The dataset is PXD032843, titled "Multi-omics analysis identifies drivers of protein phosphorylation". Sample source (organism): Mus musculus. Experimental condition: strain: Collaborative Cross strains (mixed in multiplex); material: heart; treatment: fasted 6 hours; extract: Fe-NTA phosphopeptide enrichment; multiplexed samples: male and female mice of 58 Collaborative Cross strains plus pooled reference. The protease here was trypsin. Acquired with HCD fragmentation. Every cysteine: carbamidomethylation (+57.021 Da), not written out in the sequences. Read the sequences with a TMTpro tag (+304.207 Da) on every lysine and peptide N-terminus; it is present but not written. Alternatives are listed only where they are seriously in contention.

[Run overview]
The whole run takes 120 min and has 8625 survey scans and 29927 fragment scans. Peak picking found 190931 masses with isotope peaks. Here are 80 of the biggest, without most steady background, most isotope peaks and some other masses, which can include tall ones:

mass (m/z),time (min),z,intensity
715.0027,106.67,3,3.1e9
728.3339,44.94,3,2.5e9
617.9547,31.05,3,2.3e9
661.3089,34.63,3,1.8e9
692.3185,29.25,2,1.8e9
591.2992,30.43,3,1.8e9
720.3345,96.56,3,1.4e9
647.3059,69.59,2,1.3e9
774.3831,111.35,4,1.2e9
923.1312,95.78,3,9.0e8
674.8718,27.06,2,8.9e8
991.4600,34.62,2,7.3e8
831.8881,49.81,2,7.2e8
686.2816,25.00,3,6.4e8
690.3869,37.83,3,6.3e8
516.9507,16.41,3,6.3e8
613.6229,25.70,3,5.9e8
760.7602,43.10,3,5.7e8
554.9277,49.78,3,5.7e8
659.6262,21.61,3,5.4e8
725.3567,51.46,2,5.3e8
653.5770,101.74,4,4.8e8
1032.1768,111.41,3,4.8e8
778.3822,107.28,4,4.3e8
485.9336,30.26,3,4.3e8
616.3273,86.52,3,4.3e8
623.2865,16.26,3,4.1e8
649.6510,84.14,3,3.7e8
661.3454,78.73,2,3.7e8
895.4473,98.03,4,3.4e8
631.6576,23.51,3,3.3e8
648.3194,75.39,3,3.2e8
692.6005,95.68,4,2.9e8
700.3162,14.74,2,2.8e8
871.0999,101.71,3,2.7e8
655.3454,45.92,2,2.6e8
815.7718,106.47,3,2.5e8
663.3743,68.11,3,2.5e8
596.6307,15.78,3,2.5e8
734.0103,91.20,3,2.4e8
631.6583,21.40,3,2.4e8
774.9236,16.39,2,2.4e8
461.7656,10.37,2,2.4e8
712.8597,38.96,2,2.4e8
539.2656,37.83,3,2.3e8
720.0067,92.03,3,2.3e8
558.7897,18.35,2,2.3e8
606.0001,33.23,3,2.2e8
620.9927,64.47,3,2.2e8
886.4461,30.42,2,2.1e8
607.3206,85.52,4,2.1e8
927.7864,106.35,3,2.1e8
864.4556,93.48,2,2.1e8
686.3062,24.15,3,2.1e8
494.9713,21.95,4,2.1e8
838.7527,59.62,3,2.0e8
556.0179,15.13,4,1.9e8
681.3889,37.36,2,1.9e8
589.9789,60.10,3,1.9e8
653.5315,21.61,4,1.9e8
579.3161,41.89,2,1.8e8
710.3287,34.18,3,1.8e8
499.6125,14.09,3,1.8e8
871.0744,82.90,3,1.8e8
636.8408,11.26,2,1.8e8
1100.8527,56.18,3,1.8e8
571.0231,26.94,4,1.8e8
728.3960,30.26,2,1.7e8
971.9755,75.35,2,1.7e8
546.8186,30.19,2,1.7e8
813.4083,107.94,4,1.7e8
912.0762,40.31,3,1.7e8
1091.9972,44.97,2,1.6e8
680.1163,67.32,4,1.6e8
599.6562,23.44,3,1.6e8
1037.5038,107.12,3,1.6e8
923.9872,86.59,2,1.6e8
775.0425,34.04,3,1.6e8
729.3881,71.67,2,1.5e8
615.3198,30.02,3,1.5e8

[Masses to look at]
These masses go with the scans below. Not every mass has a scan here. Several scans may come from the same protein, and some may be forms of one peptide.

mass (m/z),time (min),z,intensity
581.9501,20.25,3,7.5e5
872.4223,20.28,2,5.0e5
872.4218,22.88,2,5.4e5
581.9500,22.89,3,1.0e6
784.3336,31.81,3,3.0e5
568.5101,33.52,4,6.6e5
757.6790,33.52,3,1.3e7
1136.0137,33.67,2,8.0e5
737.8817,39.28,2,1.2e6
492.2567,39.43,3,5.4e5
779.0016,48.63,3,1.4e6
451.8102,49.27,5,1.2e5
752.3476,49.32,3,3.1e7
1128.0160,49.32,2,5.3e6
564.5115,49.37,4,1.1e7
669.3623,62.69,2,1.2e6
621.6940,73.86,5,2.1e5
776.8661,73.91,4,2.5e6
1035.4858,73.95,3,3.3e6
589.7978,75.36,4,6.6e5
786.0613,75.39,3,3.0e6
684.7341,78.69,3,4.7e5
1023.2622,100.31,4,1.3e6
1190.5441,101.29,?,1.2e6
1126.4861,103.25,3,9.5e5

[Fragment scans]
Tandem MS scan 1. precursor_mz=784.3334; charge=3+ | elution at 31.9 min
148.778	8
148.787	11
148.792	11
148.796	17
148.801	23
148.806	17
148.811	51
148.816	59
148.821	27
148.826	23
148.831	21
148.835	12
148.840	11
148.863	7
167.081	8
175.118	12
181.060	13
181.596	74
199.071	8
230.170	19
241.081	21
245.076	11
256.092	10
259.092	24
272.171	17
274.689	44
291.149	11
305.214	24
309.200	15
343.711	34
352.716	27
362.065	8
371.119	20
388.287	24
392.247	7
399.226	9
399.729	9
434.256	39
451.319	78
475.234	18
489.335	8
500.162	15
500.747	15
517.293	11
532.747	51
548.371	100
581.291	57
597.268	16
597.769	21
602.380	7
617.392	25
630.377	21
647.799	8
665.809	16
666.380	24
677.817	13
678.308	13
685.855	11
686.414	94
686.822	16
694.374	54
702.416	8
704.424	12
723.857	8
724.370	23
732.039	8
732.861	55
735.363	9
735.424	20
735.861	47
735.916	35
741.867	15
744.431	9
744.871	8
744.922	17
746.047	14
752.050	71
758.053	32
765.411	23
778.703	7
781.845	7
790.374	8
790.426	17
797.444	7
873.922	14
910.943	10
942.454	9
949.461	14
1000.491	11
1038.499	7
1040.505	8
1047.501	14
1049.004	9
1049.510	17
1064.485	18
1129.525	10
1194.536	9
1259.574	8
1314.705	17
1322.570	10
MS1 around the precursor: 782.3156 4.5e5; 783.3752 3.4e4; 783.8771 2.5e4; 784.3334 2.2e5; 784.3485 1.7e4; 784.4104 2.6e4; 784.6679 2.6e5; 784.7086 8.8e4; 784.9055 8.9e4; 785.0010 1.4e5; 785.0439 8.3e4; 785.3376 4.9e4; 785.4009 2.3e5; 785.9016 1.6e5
Marked peaks: [(451.319, "y1"), (548.371, "y2"), (274.689, "y2(2+)"), (434.256, "b1"), (581.291, "b2"), (694.374, "b3"), (765.411, "b4"), (617.392, "y3-98"), (309.200, "y3-98(2+)"), (704.424, "y4-98"), (352.716, "y4-98(2+)"), (517.293, "b2-64"), (630.377, "b3-64"), (949.461, "b6-98"), (1064.485, "b7-98"), (1322.570, "b9-98"), (666.380, "a3"), (305.214, "intact tag")]
Likeliest peptide: EM(+15.99)LAS(+79.97)DDEEESS(+79.97)PK
Reliability: 98%
Alternative assignments: nothing close

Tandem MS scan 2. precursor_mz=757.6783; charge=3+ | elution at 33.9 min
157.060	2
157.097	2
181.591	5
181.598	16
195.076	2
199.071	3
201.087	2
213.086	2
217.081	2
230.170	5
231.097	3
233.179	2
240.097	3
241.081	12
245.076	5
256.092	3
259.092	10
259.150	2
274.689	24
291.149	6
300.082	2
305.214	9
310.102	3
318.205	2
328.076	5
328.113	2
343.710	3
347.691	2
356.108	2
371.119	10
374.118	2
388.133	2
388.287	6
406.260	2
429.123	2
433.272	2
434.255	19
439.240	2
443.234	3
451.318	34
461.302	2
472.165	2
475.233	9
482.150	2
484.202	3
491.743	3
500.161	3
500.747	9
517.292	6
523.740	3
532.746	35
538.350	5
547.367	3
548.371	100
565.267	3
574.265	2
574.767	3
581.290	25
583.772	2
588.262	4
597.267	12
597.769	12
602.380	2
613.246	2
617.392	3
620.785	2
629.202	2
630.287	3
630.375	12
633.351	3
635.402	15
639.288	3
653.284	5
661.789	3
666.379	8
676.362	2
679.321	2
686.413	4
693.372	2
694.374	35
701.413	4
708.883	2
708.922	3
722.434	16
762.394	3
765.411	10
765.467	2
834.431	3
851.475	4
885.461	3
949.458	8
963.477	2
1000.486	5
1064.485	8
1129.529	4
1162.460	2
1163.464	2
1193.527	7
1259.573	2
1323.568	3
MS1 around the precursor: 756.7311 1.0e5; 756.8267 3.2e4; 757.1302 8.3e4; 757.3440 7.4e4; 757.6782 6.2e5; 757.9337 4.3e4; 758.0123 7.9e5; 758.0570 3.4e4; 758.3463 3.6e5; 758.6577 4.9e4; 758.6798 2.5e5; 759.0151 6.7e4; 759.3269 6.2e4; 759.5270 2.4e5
Against scan 1, the neutral mass is about 79.97 Da lighter. Recurring here: that scan's b1, b2, b3, b4, y1, y2 and y2(2+).
Marked peaks: [(451.318, "y1"), (548.371, "y2"), (274.689, "y2(2+)"), (635.402, "y3"), (318.205, "y3(2+)"), (722.434, "y4"), (851.475, "y5"), (434.255, "b1"), (581.290, "b2"), (694.374, "b3"), (765.411, "b4"), (1162.460, "b7"), (617.392, "y3-18"), (517.292, "b2-64"), (630.375, "b3-64"), (676.362, "b3-18"), (701.413, "b4-64"), (834.431, "b5-98"), (949.458, "b6-98"), (1064.485, "b7-98"), (1193.527, "b8-98"), (406.260, "a1"), (666.379, "a3"), (199.071, "internal-ES-18"), (217.081, "internal-ES"), (231.097, "internal-EE-28"), (241.081, "internal-EE-18"), (245.076, "internal-DE"), (259.092, "internal-EE"), (356.108, "internal-DEE-18"), (374.118, "internal-DEE"), (388.133, "internal-EEE"), (305.214, "intact tag"), (1163.464, "b7+i")]
Likeliest peptide: EM(+15.99)LAS(+79.97)DDEEESSPK
Reliability: 99%
Alternative assignments: nothing close

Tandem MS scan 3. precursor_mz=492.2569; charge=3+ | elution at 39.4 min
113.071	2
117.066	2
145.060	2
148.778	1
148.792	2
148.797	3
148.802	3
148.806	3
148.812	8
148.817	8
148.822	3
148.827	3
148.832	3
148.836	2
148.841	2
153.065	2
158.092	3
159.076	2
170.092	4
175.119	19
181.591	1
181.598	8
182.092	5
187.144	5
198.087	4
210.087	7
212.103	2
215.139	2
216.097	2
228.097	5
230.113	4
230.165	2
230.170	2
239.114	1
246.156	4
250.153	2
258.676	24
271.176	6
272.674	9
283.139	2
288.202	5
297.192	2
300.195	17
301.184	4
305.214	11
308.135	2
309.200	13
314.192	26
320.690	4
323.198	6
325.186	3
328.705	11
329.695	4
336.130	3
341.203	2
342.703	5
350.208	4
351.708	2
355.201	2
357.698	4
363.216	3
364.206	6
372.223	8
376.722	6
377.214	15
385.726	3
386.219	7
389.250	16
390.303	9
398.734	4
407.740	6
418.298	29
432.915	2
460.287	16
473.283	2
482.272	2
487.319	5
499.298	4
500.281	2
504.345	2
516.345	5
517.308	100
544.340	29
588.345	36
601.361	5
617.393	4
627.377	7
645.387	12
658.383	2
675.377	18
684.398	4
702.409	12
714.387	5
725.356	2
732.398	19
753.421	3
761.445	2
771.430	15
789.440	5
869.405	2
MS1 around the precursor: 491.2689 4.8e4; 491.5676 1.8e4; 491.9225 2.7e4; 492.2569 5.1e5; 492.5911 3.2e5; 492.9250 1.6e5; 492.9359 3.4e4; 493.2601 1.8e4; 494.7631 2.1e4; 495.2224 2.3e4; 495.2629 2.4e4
Marked peaks: [(175.119, "y1"), (288.202, "y2"), (389.250, "y3"), (460.287, "y4"), (517.308, "y5"), (588.345, "y6"), (675.377, "y7"), (732.398, "y8"), (418.298, "b1"), (158.092, "y1-17"), (271.176, "y2-17"), (372.223, "y3-17"), (499.298, "y5-18"), (500.281, "y5-17"), (250.153, "y5-18(2+)"), (714.387, "y8-18"), (357.698, "y8-18(2+)"), (487.319, "b2-98"), (544.340, "b3-98"), (645.387, "b4-98"), (725.356, "b4-18"), (702.409, "b5-98"), (789.440, "b6-98"), (869.405, "b6-18"), (390.303, "a1"), (117.066, "internal-GS-28"), (145.060, "internal-GS"), (159.076, "internal-GT"), (187.144, "internal-TI-28"), (198.087, "internal-GTG-18"), (212.103, "internal-GAT-18"), (215.139, "internal-TI"), (216.097, "internal-GTG"), (230.113, "internal-GAT"), (305.214, "intact tag")]
Likeliest peptide: LS(+79.97)GTGSAGATIR
Reliability: 99%
Alternative assignments: nothing close

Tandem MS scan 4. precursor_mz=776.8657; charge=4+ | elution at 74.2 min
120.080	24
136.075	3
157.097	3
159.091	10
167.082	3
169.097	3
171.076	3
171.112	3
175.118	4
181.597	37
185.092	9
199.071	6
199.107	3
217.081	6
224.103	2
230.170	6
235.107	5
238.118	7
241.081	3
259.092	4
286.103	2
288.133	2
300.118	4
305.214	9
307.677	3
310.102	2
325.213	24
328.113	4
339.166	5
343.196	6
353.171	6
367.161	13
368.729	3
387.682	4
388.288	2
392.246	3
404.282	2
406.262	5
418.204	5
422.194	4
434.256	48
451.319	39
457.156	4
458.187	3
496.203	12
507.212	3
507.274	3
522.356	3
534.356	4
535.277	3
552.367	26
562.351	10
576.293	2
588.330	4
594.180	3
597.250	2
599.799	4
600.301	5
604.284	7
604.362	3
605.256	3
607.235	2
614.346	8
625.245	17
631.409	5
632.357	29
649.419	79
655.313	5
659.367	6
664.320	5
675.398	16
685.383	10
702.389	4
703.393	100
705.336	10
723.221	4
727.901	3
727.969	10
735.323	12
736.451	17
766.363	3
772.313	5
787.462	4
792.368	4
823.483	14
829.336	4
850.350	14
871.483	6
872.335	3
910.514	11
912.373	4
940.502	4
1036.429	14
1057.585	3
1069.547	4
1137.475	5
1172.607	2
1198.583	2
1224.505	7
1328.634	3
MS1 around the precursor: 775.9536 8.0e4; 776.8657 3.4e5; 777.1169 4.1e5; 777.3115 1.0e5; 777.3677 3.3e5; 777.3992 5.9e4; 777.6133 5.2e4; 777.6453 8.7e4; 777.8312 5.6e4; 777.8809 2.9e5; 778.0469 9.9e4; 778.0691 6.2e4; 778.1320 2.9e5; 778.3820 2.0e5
Marked peaks: [(451.319, "y1"), (552.367, "y2"), (649.419, "y3"), (325.213, "y3(2+)"), (736.451, "y4"), (368.729, "y4(2+)"), (823.483, "y5"), (910.514, "y6"), (1057.585, "y7"), (1172.607, "y8"), (434.256, "b1"), (632.357, "b3"), (703.393, "b4"), (871.483, "b6"), (534.356, "y2-18"), (631.409, "y3-18"), (614.346, "b3-18"), (685.383, "b4-18"), (940.502, "b7-98"), (1069.547, "b8-98"), (1198.583, "b9-98"), (406.262, "a1"), (604.362, "a3"), (675.398, "a4"), (157.097, "internal-SP-28"), (167.082, "internal-SP-18"), (169.097, "internal-AP"), (171.112, "internal-PT-28"), (185.092, "internal-SP"), (199.071, "internal-TD-18"), (199.107, "internal-PT"), (217.081, "internal-TD"), (235.107, "internal-FS"), (241.081, "internal-EE-18"), (259.092, "internal-EE"), (594.180, "internal-PAS(+79.97)EE"), (723.221, "internal-PAS(+79.97)EEE"), (120.080, "immonium F"), (305.214, "intact tag")]
Likeliest peptide: EPTAPAS(+79.97)EEEFGTTTDFSSSPTK
Reliability: 99%
Alternative assignments: nothing close

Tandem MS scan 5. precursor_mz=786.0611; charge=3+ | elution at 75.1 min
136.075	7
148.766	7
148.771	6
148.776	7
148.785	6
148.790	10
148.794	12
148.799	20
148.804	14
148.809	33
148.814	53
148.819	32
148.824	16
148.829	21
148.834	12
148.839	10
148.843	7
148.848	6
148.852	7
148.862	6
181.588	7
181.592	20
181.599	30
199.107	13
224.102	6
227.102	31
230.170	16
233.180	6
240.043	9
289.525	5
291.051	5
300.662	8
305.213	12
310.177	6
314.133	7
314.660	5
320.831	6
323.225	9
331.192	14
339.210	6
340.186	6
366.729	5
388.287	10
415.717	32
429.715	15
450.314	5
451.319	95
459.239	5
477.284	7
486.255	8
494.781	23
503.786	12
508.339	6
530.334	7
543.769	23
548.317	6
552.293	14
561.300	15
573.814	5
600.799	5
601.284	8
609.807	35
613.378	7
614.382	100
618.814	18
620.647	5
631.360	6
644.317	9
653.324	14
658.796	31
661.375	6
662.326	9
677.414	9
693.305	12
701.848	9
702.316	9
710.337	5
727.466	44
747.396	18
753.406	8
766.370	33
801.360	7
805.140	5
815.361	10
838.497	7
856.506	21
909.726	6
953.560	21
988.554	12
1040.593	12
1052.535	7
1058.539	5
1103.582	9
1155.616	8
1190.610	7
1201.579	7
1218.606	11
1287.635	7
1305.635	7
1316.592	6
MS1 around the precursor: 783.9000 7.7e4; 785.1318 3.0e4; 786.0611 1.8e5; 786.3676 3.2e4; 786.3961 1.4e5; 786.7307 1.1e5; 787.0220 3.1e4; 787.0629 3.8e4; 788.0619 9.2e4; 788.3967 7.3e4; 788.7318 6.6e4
Marked peaks: [(451.319, "y1"), (614.382, "y2"), (727.466, "y3"), (856.506, "y4"), (953.560, "y5"), (477.284, "y5(2+)"), (1040.593, "y6"), (1155.616, "y7"), (314.660, "b2(2+)"), (429.715, "b4(2+)"), (486.255, "b5(2+)"), (543.769, "b6(2+)"), (601.284, "b7(2+)"), (1316.592, "b8"), (658.796, "b8(2+)"), (702.316, "b9(2+)"), (815.361, "b11(2+)"), (838.497, "y4-18"), (530.334, "b2-98"), (661.375, "b3-98"), (331.192, "b3-98(2+)"), (988.554, "b6-98"), (494.781, "b6-98(2+)"), (1103.582, "b7-98"), (552.293, "b7-98(2+)"), (1218.606, "b8-98"), (609.807, "b8-98(2+)"), (1305.635, "b9-98"), (653.324, "b9-98(2+)"), (693.305, "b9-18(2+)"), (701.848, "b10-98(2+)"), (766.370, "b11-98(2+)"), (753.406, "p-98(3+)"), (199.107, "internal-PE-28"), (227.102, "internal-PE"), (314.133, "internal-SPE"), (340.186, "internal-PEI"), (136.075, "immonium Y"), (305.213, "intact tag")]
Likeliest peptide: RS(+79.97)MVLDDDSPEIYK
Reliability: 99%
Alternative assignments: nothing close

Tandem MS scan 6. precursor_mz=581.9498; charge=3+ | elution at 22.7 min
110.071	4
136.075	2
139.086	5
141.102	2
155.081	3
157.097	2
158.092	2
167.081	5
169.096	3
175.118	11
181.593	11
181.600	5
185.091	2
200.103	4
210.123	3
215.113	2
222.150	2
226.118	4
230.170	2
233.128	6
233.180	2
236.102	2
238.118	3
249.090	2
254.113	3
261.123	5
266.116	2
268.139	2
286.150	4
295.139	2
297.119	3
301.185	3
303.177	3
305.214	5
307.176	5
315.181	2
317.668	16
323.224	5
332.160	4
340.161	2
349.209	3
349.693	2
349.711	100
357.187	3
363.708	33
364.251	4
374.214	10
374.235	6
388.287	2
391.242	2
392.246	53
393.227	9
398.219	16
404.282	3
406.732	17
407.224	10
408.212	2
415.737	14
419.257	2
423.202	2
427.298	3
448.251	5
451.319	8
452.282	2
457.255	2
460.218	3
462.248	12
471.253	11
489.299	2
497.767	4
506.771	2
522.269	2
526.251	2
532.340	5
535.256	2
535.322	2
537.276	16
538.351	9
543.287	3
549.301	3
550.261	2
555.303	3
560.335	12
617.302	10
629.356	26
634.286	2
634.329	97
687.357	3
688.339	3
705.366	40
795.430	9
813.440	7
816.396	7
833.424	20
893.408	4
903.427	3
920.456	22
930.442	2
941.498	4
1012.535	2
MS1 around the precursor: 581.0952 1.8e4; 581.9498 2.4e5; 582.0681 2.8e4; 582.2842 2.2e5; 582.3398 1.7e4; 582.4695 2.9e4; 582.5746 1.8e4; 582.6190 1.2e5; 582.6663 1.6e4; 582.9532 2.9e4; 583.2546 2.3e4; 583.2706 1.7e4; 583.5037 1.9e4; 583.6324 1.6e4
Marked peaks: [(175.118, "y1"), (303.177, "y2"), (374.214, "y3"), (537.276, "y4"), (634.329, "y5"), (317.668, "y5(2+)"), (705.366, "y6"), (833.424, "y7"), (920.456, "y8"), (392.246, "b1"), (489.299, "b2"), (560.335, "b3"), (158.092, "y1-17"), (286.150, "y2-17"), (357.187, "y3-17"), (617.302, "y5-17"), (688.339, "y6-17"), (816.396, "y7-17"), (903.427, "y8-17"), (629.356, "b4-98"), (813.440, "b6-98"), (893.408, "b6-18"), (941.498, "b7-98"), (1012.535, "b8-98"), (364.251, "a1"), (532.340, "a3"), (141.102, "internal-PA-28"), (157.097, "internal-PS-28"), (167.081, "internal-PS-18"), (169.096, "internal-PA"), (185.091, "internal-PS"), (200.103, "internal-QA"), (233.128, "internal-PY-28"), (261.123, "internal-PY"), (332.160, "internal-APY"), (460.218, "internal-QAPY"), (136.075, "immonium Y"), (305.214, "intact tag")]
Likeliest peptide: SPAS(+79.97)PSQAPYAQR
Reliability: 99%
Alternative assignments: nothing close

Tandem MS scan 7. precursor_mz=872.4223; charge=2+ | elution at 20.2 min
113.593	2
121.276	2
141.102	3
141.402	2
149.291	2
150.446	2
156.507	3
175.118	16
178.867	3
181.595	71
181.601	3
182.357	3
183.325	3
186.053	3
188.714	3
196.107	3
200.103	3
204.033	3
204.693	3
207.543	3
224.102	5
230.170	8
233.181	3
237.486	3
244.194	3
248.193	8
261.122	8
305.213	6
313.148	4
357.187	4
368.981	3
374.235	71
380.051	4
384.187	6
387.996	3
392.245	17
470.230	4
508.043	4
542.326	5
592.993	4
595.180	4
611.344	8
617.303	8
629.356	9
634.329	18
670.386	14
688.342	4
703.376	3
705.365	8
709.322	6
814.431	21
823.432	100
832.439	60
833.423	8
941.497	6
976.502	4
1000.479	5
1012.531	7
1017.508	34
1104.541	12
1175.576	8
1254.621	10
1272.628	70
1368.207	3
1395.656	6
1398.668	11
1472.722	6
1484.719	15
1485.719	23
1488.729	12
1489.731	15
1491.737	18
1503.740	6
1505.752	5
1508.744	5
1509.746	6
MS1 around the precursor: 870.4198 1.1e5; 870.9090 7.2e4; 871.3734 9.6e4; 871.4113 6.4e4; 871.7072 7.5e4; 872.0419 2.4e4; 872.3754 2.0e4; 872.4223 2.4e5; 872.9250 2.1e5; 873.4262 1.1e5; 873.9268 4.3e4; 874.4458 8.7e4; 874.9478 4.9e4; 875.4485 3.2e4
Same neutral mass as scan 6, at another charge, but 3 min earlier. A modification may sit on another residue here, which would move the fragments between the two sites. Shared peaks include scan 6's y1, y5, y6 and y7.
Marked peaks: [(175.118, "y1"), (634.329, "y5"), (705.365, "y6"), (833.423, "y7"), (1017.508, "y9"), (1104.541, "y10"), (1175.576, "y11"), (1272.628, "y12"), (357.187, "y3-17"), (617.303, "y5-17"), (688.342, "y6-17"), (1000.479, "y9-17"), (1254.621, "y12-18"), (542.326, "b3-98"), (629.356, "b4-98"), (709.322, "b4-18"), (941.497, "b7-98"), (1012.531, "b8-98"), (823.432, "p-98(2+)"), (313.148, "internal-PSQ"), (384.187, "internal-PSQA"), (305.213, "intact tag")]
Likeliest peptide: S(+79.97)PASPSQAPYAQR
Reliability: 99%
Alternative assignments: nothing close

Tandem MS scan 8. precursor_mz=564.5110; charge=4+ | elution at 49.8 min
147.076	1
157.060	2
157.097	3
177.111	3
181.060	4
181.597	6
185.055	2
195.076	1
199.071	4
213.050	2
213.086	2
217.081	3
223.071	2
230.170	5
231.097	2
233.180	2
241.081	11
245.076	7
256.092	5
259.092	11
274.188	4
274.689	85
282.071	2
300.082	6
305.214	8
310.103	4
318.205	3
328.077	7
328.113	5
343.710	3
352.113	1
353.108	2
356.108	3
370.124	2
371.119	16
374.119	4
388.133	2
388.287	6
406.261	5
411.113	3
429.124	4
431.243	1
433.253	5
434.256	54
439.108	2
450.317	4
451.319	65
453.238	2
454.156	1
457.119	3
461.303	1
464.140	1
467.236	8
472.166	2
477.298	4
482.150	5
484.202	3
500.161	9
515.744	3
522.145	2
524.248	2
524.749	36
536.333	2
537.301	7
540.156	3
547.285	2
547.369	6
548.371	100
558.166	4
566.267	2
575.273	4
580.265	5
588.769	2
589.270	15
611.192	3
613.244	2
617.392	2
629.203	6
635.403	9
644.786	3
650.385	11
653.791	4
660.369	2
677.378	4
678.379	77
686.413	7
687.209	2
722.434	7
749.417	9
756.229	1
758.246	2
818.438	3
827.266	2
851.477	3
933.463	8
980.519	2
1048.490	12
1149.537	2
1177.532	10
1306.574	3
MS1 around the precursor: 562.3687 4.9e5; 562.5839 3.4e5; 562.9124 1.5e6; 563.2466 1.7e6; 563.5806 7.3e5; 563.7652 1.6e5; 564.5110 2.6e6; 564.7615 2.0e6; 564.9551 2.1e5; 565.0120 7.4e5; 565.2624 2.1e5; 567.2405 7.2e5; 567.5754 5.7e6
Against scan 2, the neutral mass is about 16.00 Da lighter. The peaks in common include scan 2's b1, y1, y2, y2(2+), y3, y3(2+), y4 and y5. Moved by the same mass: that scan's b3 to 678.379, b4 to 749.417.
Marked peaks: [(451.319, "y1"), (548.371, "y2"), (274.689, "y2(2+)"), (635.403, "y3"), (318.205, "y3(2+)"), (722.434, "y4"), (851.477, "y5"), (980.519, "y6"), (434.256, "b1"), (678.379, "b3"), (749.417, "b4"), (617.392, "y3-18"), (547.285, "b2-18"), (660.369, "b3-18"), (818.438, "b5-98"), (933.463, "b6-98"), (1048.490, "b7-98"), (1177.532, "b8-98"), (1306.574, "b9-98"), (406.261, "a1"), (537.301, "a2"), (650.385, "a3"), (199.071, "internal-ES-18"), (217.081, "internal-ES"), (231.097, "internal-EE-28"), (241.081, "internal-EE-18"), (245.076, "internal-DE"), (259.092, "internal-EE"), (356.108, "internal-DEE-18"), (370.124, "internal-EEE-18"), (374.119, "internal-DEE"), (388.133, "internal-EEE"), (305.214, "intact tag")]
Likeliest peptide: EMLAS(+79.97)DDEEESSPK
Reliability: 99%
Alternative assignments: nothing close

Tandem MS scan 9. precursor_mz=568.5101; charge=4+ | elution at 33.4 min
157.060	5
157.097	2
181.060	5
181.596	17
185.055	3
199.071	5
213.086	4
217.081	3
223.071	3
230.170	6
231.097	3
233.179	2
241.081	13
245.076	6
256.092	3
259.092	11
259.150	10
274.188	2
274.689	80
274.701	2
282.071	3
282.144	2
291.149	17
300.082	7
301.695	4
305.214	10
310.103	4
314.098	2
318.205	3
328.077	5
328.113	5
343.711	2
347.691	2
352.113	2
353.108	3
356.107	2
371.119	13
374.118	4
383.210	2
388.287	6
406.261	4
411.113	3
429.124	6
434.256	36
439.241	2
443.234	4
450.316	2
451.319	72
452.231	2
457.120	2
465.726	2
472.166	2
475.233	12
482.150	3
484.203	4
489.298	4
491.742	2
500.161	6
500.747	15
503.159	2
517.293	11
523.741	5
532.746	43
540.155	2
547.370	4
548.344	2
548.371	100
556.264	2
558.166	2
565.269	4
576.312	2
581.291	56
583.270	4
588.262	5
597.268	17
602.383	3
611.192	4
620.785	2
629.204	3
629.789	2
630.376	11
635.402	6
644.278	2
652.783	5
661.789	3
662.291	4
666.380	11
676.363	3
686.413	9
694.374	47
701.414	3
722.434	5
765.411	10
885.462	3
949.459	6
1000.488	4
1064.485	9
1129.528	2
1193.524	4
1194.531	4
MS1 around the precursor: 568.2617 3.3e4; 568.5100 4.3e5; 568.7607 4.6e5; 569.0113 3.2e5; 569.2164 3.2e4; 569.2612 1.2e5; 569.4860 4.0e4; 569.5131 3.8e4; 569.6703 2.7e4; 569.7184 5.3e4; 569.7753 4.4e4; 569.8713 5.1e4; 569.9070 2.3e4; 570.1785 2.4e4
The same neutral mass as scan 2, at another charge. Shared peaks include scan 2's b3, b4, y1, y2, y2(2+), y3, y3(2+) and y4.
Marked peaks: [(451.319, "y1"), (548.371, "y2"), (274.689, "y2(2+)"), (635.402, "y3"), (318.205, "y3(2+)"), (722.434, "y4"), (434.256, "b1"), (581.291, "b2"), (694.374, "b3"), (765.411, "b4"), (517.293, "b2-64"), (630.376, "b3-64"), (676.363, "b3-18"), (701.414, "b4-64"), (949.459, "b6-98"), (1064.485, "b7-98"), (1193.524, "b8-98"), (406.261, "a1"), (666.380, "a3"), (199.071, "internal-ES-18"), (217.081, "internal-ES"), (231.097, "internal-EE-28"), (241.081, "internal-EE-18"), (245.076, "internal-DE"), (259.092, "internal-EE"), (356.107, "internal-DEE-18"), (374.118, "internal-DEE"), (503.159, "internal-DEEE"), (305.214, "intact tag"), (1194.531, "b8-98+i")]
Likeliest peptide: EM(+15.99)LAS(+79.97)DDEEESSPK
Reliability: 99%
Alternative assignments: nothing close

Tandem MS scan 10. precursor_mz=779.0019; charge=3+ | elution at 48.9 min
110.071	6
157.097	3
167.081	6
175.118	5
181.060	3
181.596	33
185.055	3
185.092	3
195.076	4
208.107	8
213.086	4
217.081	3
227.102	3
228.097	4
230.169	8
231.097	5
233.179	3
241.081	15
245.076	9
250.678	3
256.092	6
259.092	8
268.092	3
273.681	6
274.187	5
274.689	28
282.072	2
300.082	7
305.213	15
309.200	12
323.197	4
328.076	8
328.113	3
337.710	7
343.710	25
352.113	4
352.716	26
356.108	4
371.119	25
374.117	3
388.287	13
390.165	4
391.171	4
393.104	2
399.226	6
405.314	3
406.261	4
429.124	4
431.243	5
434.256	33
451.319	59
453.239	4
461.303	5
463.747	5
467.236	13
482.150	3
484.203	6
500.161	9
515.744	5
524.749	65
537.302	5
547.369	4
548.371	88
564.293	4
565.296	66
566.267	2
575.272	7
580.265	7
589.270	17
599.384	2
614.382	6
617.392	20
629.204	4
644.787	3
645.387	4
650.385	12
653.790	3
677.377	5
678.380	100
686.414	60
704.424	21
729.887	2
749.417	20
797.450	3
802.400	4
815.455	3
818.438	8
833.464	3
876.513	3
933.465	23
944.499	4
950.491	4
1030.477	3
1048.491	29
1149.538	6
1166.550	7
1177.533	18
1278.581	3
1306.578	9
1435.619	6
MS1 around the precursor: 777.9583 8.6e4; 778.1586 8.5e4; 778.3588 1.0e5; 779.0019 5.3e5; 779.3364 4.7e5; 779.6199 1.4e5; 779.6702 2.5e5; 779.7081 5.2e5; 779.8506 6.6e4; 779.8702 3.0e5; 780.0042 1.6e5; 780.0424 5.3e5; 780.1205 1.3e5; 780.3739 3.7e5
Compared with scan 8, the neutral mass is about 79.97 Da heavier. Recurring here: that scan's b1, b3, b4, y1, y2 and y2(2+). Moved by the same mass: scan 8's y4 to 802.400.
Marked peaks: [(451.319, "y1"), (548.371, "y2"), (274.689, "y2(2+)"), (802.400, "y4"), (434.256, "b1"), (565.296, "b2"), (678.380, "b3"), (749.417, "b4"), (617.392, "y3-98"), (309.200, "y3-98(2+)"), (704.424, "y4-98"), (352.716, "y4-98(2+)"), (833.464, "y5-98"), (818.438, "b5-98"), (933.465, "b6-98"), (1048.491, "b7-98"), (1177.533, "b8-98"), (1306.578, "b9-98"), (1435.619, "b10-98"), (406.261, "a1"), (537.302, "a2"), (650.385, "a3"), (217.081, "internal-ES"), (231.097, "internal-EE-28"), (241.081, "internal-EE-18"), (245.076, "internal-DE"), (259.092, "internal-EE"), (356.108, "internal-DEE-18"), (374.117, "internal-DEE"), (305.213, "intact tag")]
Likeliest peptide: EMLAS(+79.97)DDEEESS(+79.97)PK
Reliability: 99%
Alternative assignments: nothing close

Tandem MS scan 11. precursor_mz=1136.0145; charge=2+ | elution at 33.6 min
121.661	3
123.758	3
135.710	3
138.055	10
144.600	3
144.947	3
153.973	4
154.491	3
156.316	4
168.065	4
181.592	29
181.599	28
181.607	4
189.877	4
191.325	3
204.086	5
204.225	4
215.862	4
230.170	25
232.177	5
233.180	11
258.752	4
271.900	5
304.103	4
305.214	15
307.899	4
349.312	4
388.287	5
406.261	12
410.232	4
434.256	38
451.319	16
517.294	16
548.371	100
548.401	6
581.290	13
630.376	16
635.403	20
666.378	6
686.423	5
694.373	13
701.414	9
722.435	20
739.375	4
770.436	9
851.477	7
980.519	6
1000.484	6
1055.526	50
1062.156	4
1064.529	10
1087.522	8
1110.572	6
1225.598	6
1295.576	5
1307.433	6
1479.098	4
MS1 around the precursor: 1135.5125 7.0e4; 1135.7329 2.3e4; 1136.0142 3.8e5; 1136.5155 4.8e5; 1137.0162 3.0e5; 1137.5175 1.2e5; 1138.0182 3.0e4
Same neutral mass as scan 2, in a different charge state and at about the same time. Recurring here: that scan's b1, b2, b3, y1, y2, y3, y4 and y5.
Marked peaks: [(451.319, "y1"), (548.371, "y2"), (635.403, "y3"), (722.435, "y4"), (851.477, "y5"), (980.519, "y6"), (434.256, "b1"), (581.290, "b2"), (694.373, "b3"), (517.294, "b2-64"), (630.376, "b3-64"), (701.414, "b4-64"), (406.261, "a1"), (666.378, "a3"), (305.214, "intact tag")]
Likeliest peptide: EM(+15.99)LAS(+79.97)DDEEESSPK
Reliability: 99%
Alternative assignments: nothing close

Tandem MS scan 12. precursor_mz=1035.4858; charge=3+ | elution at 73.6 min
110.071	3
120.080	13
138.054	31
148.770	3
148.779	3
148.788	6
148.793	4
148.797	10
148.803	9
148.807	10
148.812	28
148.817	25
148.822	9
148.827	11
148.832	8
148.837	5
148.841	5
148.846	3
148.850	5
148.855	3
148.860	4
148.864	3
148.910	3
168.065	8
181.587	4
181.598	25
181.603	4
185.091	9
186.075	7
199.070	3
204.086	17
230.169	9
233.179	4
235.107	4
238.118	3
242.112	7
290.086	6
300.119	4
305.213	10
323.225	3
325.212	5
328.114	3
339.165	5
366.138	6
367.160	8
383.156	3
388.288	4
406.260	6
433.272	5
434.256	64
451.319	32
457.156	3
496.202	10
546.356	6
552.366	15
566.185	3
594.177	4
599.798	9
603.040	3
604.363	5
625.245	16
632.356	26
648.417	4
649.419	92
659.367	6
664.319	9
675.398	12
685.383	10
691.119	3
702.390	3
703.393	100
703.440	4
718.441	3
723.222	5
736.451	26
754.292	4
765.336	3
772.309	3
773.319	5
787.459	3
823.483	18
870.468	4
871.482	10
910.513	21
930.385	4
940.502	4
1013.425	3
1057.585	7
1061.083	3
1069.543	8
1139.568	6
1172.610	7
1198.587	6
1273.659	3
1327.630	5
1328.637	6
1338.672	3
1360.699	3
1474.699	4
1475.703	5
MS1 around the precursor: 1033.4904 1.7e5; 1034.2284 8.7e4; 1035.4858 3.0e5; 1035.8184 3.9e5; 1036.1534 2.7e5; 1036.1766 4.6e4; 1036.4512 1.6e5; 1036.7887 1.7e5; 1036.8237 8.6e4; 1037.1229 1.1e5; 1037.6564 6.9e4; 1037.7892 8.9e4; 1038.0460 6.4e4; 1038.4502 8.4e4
The same neutral mass as scan 4, in a different charge state. Shared peaks include scan 4's y2, y3, y3(2+), y4, y5, y6, y7 and y8.
Marked peaks: [(451.319, "y1"), (552.366, "y2"), (649.419, "y3"), (325.212, "y3(2+)"), (736.451, "y4"), (823.483, "y5"), (910.513, "y6"), (1057.585, "y7"), (1172.610, "y8"), (1273.659, "y9"), (434.256, "b1"), (632.356, "b3"), (703.393, "b4"), (871.482, "b6"), (718.441, "y4-18"), (685.383, "b4-18"), (940.502, "b7-98"), (1069.543, "b8-98"), (1198.587, "b9-98"), (1327.630, "b10-98"), (1474.699, "b11-98"), (406.260, "a1"), (604.363, "a3"), (675.398, "a4"), (185.091, "internal-SP"), (235.107, "internal-FS"), (594.177, "internal-PAS(+79.97)EE"), (723.222, "internal-PAS(+79.97)EEE"), (120.080, "immonium F"), (305.213, "intact tag"), (1328.637, "b10-98+i"), (1475.703, "b11-98+i")]
Likeliest peptide: EPTAPAS(+79.97)EEEFGTTTDFSSSPTK
Reliability: 99%
Alternative assignments: nothing close

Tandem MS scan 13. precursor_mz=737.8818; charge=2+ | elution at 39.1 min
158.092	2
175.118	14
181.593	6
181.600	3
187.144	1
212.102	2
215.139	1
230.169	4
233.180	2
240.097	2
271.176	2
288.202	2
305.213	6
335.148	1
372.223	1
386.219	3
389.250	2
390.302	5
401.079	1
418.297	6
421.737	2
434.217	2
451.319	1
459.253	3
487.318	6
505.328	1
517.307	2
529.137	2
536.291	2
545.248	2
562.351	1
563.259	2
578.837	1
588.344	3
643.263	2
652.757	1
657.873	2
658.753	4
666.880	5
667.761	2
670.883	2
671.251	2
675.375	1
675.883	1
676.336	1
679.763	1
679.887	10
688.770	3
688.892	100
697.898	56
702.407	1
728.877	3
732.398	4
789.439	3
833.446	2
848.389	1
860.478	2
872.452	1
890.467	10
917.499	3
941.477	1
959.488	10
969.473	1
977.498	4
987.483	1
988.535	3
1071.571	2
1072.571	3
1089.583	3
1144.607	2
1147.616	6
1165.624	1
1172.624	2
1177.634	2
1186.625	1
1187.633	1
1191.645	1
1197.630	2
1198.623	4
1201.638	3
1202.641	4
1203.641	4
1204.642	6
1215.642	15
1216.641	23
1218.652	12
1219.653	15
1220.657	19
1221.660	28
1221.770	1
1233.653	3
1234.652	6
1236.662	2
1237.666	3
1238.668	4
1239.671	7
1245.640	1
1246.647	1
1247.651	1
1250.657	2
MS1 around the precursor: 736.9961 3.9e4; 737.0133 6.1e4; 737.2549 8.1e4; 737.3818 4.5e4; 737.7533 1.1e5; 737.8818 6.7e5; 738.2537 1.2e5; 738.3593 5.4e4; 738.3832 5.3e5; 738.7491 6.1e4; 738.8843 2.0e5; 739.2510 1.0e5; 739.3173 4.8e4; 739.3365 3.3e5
Same neutral mass as scan 3, in a different charge state and at about the same time. Recurring here: that scan's b1, y1, y2, y3, y5, y6, y7 and y8.
Marked peaks: [(175.118, "y1"), (288.202, "y2"), (389.250, "y3"), (517.307, "y5"), (588.344, "y6"), (675.375, "y7"), (732.398, "y8"), (833.446, "y9"), (890.467, "y10"), (418.297, "b1"), (158.092, "y1-17"), (271.176, "y2-17"), (372.223, "y3-17"), (872.452, "y10-18"), (959.488, "y11-98"), (487.318, "b2-98"), (702.407, "b5-98"), (789.439, "b6-98"), (860.478, "b7-98"), (917.499, "b8-98"), (988.535, "b9-98"), (1089.583, "b10-98"), (390.302, "a1"), (688.892, "p-98(2+)"), (728.877, "p-18(2+)"), (305.213, "intact tag")]
Likeliest peptide: LS(+79.97)GTGSAGATIR
Reliability: 90%
Alternative assignments: LSGT(+79.97)GSAGATIR (10%)
Positional isomers that this scan does not fully resolve.

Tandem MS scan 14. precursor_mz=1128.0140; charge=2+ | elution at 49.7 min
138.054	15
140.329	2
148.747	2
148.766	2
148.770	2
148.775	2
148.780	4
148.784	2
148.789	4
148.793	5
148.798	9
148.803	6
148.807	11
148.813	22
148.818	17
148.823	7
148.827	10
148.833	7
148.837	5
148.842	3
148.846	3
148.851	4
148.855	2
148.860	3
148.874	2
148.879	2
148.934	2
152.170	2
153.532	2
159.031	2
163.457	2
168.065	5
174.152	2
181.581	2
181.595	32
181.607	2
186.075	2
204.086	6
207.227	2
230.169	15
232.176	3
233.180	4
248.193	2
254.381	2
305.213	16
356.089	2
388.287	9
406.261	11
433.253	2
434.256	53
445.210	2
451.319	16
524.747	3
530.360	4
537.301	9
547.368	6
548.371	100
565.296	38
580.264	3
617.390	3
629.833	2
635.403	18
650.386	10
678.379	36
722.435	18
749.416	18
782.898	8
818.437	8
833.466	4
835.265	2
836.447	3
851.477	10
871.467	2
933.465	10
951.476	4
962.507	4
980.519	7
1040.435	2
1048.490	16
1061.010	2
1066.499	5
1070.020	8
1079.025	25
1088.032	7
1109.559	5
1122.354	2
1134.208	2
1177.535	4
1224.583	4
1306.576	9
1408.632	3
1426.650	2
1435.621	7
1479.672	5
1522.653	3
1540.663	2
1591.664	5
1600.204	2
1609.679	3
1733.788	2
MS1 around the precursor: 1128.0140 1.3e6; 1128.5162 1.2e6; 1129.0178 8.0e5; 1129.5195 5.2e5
Same neutral mass as scan 8, at another charge and at about the same time. The peaks in common include scan 8's b3, b4, y1, y2, y3, y4, y5 and y6.
Marked peaks: [(451.319, "y1"), (548.371, "y2"), (635.403, "y3"), (722.435, "y4"), (851.477, "y5"), (980.519, "y6"), (1109.559, "y7"), (1224.583, "y8"), (434.256, "b1"), (565.296, "b2"), (678.379, "b3"), (749.416, "b4"), (530.360, "y2-18"), (617.390, "y3-18"), (833.466, "y5-18"), (962.507, "y6-18"), (1408.632, "y10-98"), (1479.672, "y11-98"), (818.437, "b5-98"), (933.465, "b6-98"), (1048.490, "b7-98"), (1177.535, "b8-98"), (1306.576, "b9-98"), (1435.621, "b10-98"), (1522.653, "b11-98"), (1609.679, "b12-98"), (406.261, "a1"), (537.301, "a2"), (650.386, "a3"), (1079.025, "p-98(2+)"), (305.213, "intact tag")]
Likeliest peptide: EMLAS(+79.97)DDEEESSPK
Reliability: 99%
Alternative assignments: nothing close

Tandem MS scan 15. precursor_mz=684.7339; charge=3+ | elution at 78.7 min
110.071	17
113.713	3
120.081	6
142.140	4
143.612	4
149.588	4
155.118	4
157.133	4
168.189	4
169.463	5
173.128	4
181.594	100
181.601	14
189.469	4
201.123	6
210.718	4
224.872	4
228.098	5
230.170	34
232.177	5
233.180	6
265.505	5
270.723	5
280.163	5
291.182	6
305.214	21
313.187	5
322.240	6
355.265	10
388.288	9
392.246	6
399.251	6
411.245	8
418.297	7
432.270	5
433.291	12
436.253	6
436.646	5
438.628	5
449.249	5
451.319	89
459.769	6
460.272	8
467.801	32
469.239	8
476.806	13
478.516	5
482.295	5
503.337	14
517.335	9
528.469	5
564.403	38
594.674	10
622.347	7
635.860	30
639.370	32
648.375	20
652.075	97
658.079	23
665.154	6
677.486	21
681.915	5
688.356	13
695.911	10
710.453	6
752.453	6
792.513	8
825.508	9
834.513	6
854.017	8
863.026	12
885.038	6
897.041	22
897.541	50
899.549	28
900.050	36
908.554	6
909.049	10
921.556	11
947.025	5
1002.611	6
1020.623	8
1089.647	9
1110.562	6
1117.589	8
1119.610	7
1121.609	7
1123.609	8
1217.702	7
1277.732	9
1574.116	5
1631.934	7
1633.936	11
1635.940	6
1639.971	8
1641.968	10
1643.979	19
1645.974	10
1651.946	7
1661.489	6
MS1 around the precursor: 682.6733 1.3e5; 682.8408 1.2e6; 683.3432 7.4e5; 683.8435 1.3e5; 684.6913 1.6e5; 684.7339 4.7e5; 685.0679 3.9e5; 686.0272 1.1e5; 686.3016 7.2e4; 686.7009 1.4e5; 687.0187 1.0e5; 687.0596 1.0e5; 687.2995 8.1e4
Marked peaks: [(451.319, "y1"), (564.403, "y2"), (677.486, "y3"), (792.513, "y4"), (921.556, "y5"), (1020.623, "y6"), (433.291, "b2(2+)"), (688.356, "b6(2+)"), (1002.611, "y6-18"), (1089.647, "y7-98"), (1217.702, "y8-98"), (467.801, "b3-98(2+)"), (517.335, "b4-98(2+)"), (1277.732, "b6-98"), (639.370, "b6-98(2+)"), (695.911, "b7-98(2+)"), (752.453, "b8-98(2+)"), (652.075, "p-98(3+)"), (305.214, "intact tag")]
Likeliest peptide: KQS(+79.97)VEDILK
Reliability: 99%
Alternative assignments: nothing close

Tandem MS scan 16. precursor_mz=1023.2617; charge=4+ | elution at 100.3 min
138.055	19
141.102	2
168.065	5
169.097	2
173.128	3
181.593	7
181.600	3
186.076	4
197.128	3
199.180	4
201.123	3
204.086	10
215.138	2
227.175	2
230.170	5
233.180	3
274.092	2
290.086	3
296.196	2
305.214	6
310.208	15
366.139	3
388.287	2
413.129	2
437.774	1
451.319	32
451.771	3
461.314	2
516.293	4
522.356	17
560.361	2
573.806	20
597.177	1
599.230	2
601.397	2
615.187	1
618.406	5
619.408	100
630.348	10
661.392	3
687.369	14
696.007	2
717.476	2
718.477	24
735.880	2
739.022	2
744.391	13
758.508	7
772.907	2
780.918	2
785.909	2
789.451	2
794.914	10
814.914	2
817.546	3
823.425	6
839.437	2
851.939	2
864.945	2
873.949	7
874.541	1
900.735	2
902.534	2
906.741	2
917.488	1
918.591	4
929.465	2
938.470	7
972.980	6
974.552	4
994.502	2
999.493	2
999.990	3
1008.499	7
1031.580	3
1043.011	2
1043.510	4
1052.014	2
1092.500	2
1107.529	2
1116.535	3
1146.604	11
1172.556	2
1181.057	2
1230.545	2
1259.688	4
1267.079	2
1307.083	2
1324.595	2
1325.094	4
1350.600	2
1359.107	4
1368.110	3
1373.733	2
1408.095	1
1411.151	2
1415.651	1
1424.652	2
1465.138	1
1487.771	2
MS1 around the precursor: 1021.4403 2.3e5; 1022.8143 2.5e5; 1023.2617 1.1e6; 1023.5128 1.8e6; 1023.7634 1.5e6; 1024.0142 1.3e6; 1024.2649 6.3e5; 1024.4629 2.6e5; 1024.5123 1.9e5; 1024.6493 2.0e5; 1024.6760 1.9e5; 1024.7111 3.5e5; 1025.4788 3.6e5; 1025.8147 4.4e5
Marked peaks: [(451.319, "y1"), (522.356, "y2"), (619.408, "y3"), (310.208, "y3(2+)"), (718.477, "y4"), (817.546, "y5"), (918.591, "y6"), (461.314, "b1"), (661.392, "b3"), (789.451, "b4"), (902.534, "b5"), (451.771, "b5(2+)"), (1031.580, "b6"), (516.293, "b6(2+)"), (1146.604, "b7"), (573.806, "b7(2+)"), (1259.688, "b8"), (630.348, "b8(2+)"), (1373.733, "b9"), (687.369, "b9(2+)"), (1487.771, "b10"), (744.391, "b10(2+)"), (794.914, "b11(2+)"), (823.425, "b12(2+)"), (873.949, "b13(2+)"), (938.470, "b14(2+)"), (601.397, "y3-18"), (735.880, "b10-17(2+)"), (785.909, "b11-18(2+)"), (814.914, "b12-17(2+)"), (864.945, "b13-18(2+)"), (929.465, "b14-18(2+)"), (972.980, "b15-98(2+)"), (1008.499, "b16-98(2+)"), (1052.014, "b17-98(2+)"), (1092.500, "b17-17(2+)"), (1116.535, "b18-98(2+)"), (1181.057, "b19-98(2+)"), (1267.079, "b21-98(2+)"), (1324.595, "b22-98(2+)"), (1368.110, "b23-98(2+)"), (1408.095, "b23-18(2+)"), (1424.652, "b24-98(2+)"), (1465.138, "b24-17(2+)"), (874.541, "a5"), (141.102, "internal-PA-28"), (169.097, "internal-PA"), (173.128, "internal-SL-28"), (197.128, "internal-VP"), (199.180, "internal-LL-28"), (201.123, "internal-SL"), (215.138, "internal-IT"), (227.175, "internal-LL"), (296.196, "internal-VVP"), (305.214, "intact tag"), (1325.094, "b22-98(2+)+i")]
Likeliest peptide: RAEQIEDINNTGTES(+79.97)ASEEGDDSLLITVVPAK
Reliability: 85%
Alternative assignments: RAEQIEDINNTGT(+79.97)ESASEEGDDSLLITVVPAK (10%)
Positional isomers that this scan does not fully resolve.

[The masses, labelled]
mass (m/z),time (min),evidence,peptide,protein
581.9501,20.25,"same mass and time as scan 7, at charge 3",S(+79.97)PASPSQAPYAQR,Cpeb3
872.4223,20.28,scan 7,S(+79.97)PASPSQAPYAQR,Cpeb3
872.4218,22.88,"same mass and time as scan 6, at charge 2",SPAS(+79.97)PSQAPYAQR,Cpeb3
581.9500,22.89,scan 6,SPAS(+79.97)PSQAPYAQR,Cpeb3
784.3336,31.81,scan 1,EM(+15.99)LAS(+79.97)DDEEESS(+79.97)PK,Nexn
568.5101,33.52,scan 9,EM(+15.99)LAS(+79.97)DDEEESSPK,Nexn
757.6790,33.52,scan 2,EM(+15.99)LAS(+79.97)DDEEESSPK,Nexn
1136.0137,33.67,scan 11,EM(+15.99)LAS(+79.97)DDEEESSPK,Nexn
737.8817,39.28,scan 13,LS(+79.97)GTGSAGATIR (site uncertain),Pgm1
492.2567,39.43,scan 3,LS(+79.97)GTGSAGATIR,Pgm1
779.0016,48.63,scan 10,EMLAS(+79.97)DDEEESS(+79.97)PK,Nexn
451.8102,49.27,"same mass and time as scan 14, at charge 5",EMLAS(+79.97)DDEEESSPK,Nexn
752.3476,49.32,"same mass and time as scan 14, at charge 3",EMLAS(+79.97)DDEEESSPK,Nexn
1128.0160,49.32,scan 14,EMLAS(+79.97)DDEEESSPK,Nexn
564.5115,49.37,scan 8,EMLAS(+79.97)DDEEESSPK,Nexn
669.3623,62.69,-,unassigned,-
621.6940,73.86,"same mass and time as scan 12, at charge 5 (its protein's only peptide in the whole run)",EPTAPAS(+79.97)EEEFGTTTDFSSSPTK,Abi3bp (rests on one peptide)
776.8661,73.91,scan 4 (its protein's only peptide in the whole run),EPTAPAS(+79.97)EEEFGTTTDFSSSPTK,Abi3bp (rests on one peptide)
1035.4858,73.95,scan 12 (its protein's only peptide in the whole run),EPTAPAS(+79.97)EEEFGTTTDFSSSPTK,Abi3bp (rests on one peptide)
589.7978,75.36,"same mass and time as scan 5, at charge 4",RS(+79.97)MVLDDDSPEIYK,Nexn
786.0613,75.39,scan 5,RS(+79.97)MVLDDDSPEIYK,Nexn
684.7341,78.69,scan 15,KQS(+79.97)VEDILK,Pgm1
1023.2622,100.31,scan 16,RAEQIEDINNTGTES(+79.97)ASEEGDDSLLITVVPAK (site uncertain),Nexn
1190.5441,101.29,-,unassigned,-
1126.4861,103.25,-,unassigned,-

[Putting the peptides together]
- Scans 1, 2, 5, 8, 9, 10, 11, 14 and 16: 3 peptides of Nexilin (Nexn, Q7TPW1). These scans cover residues 12-25, 82-113 and 280-293 of its 607 residues.
- Scans 3, 13 and 15: 2 peptides of Phosphoglucomutase-1 (Pgm1, Q9D0F9). These scans cover residues 406-414 and 504-515 of its 562 residues.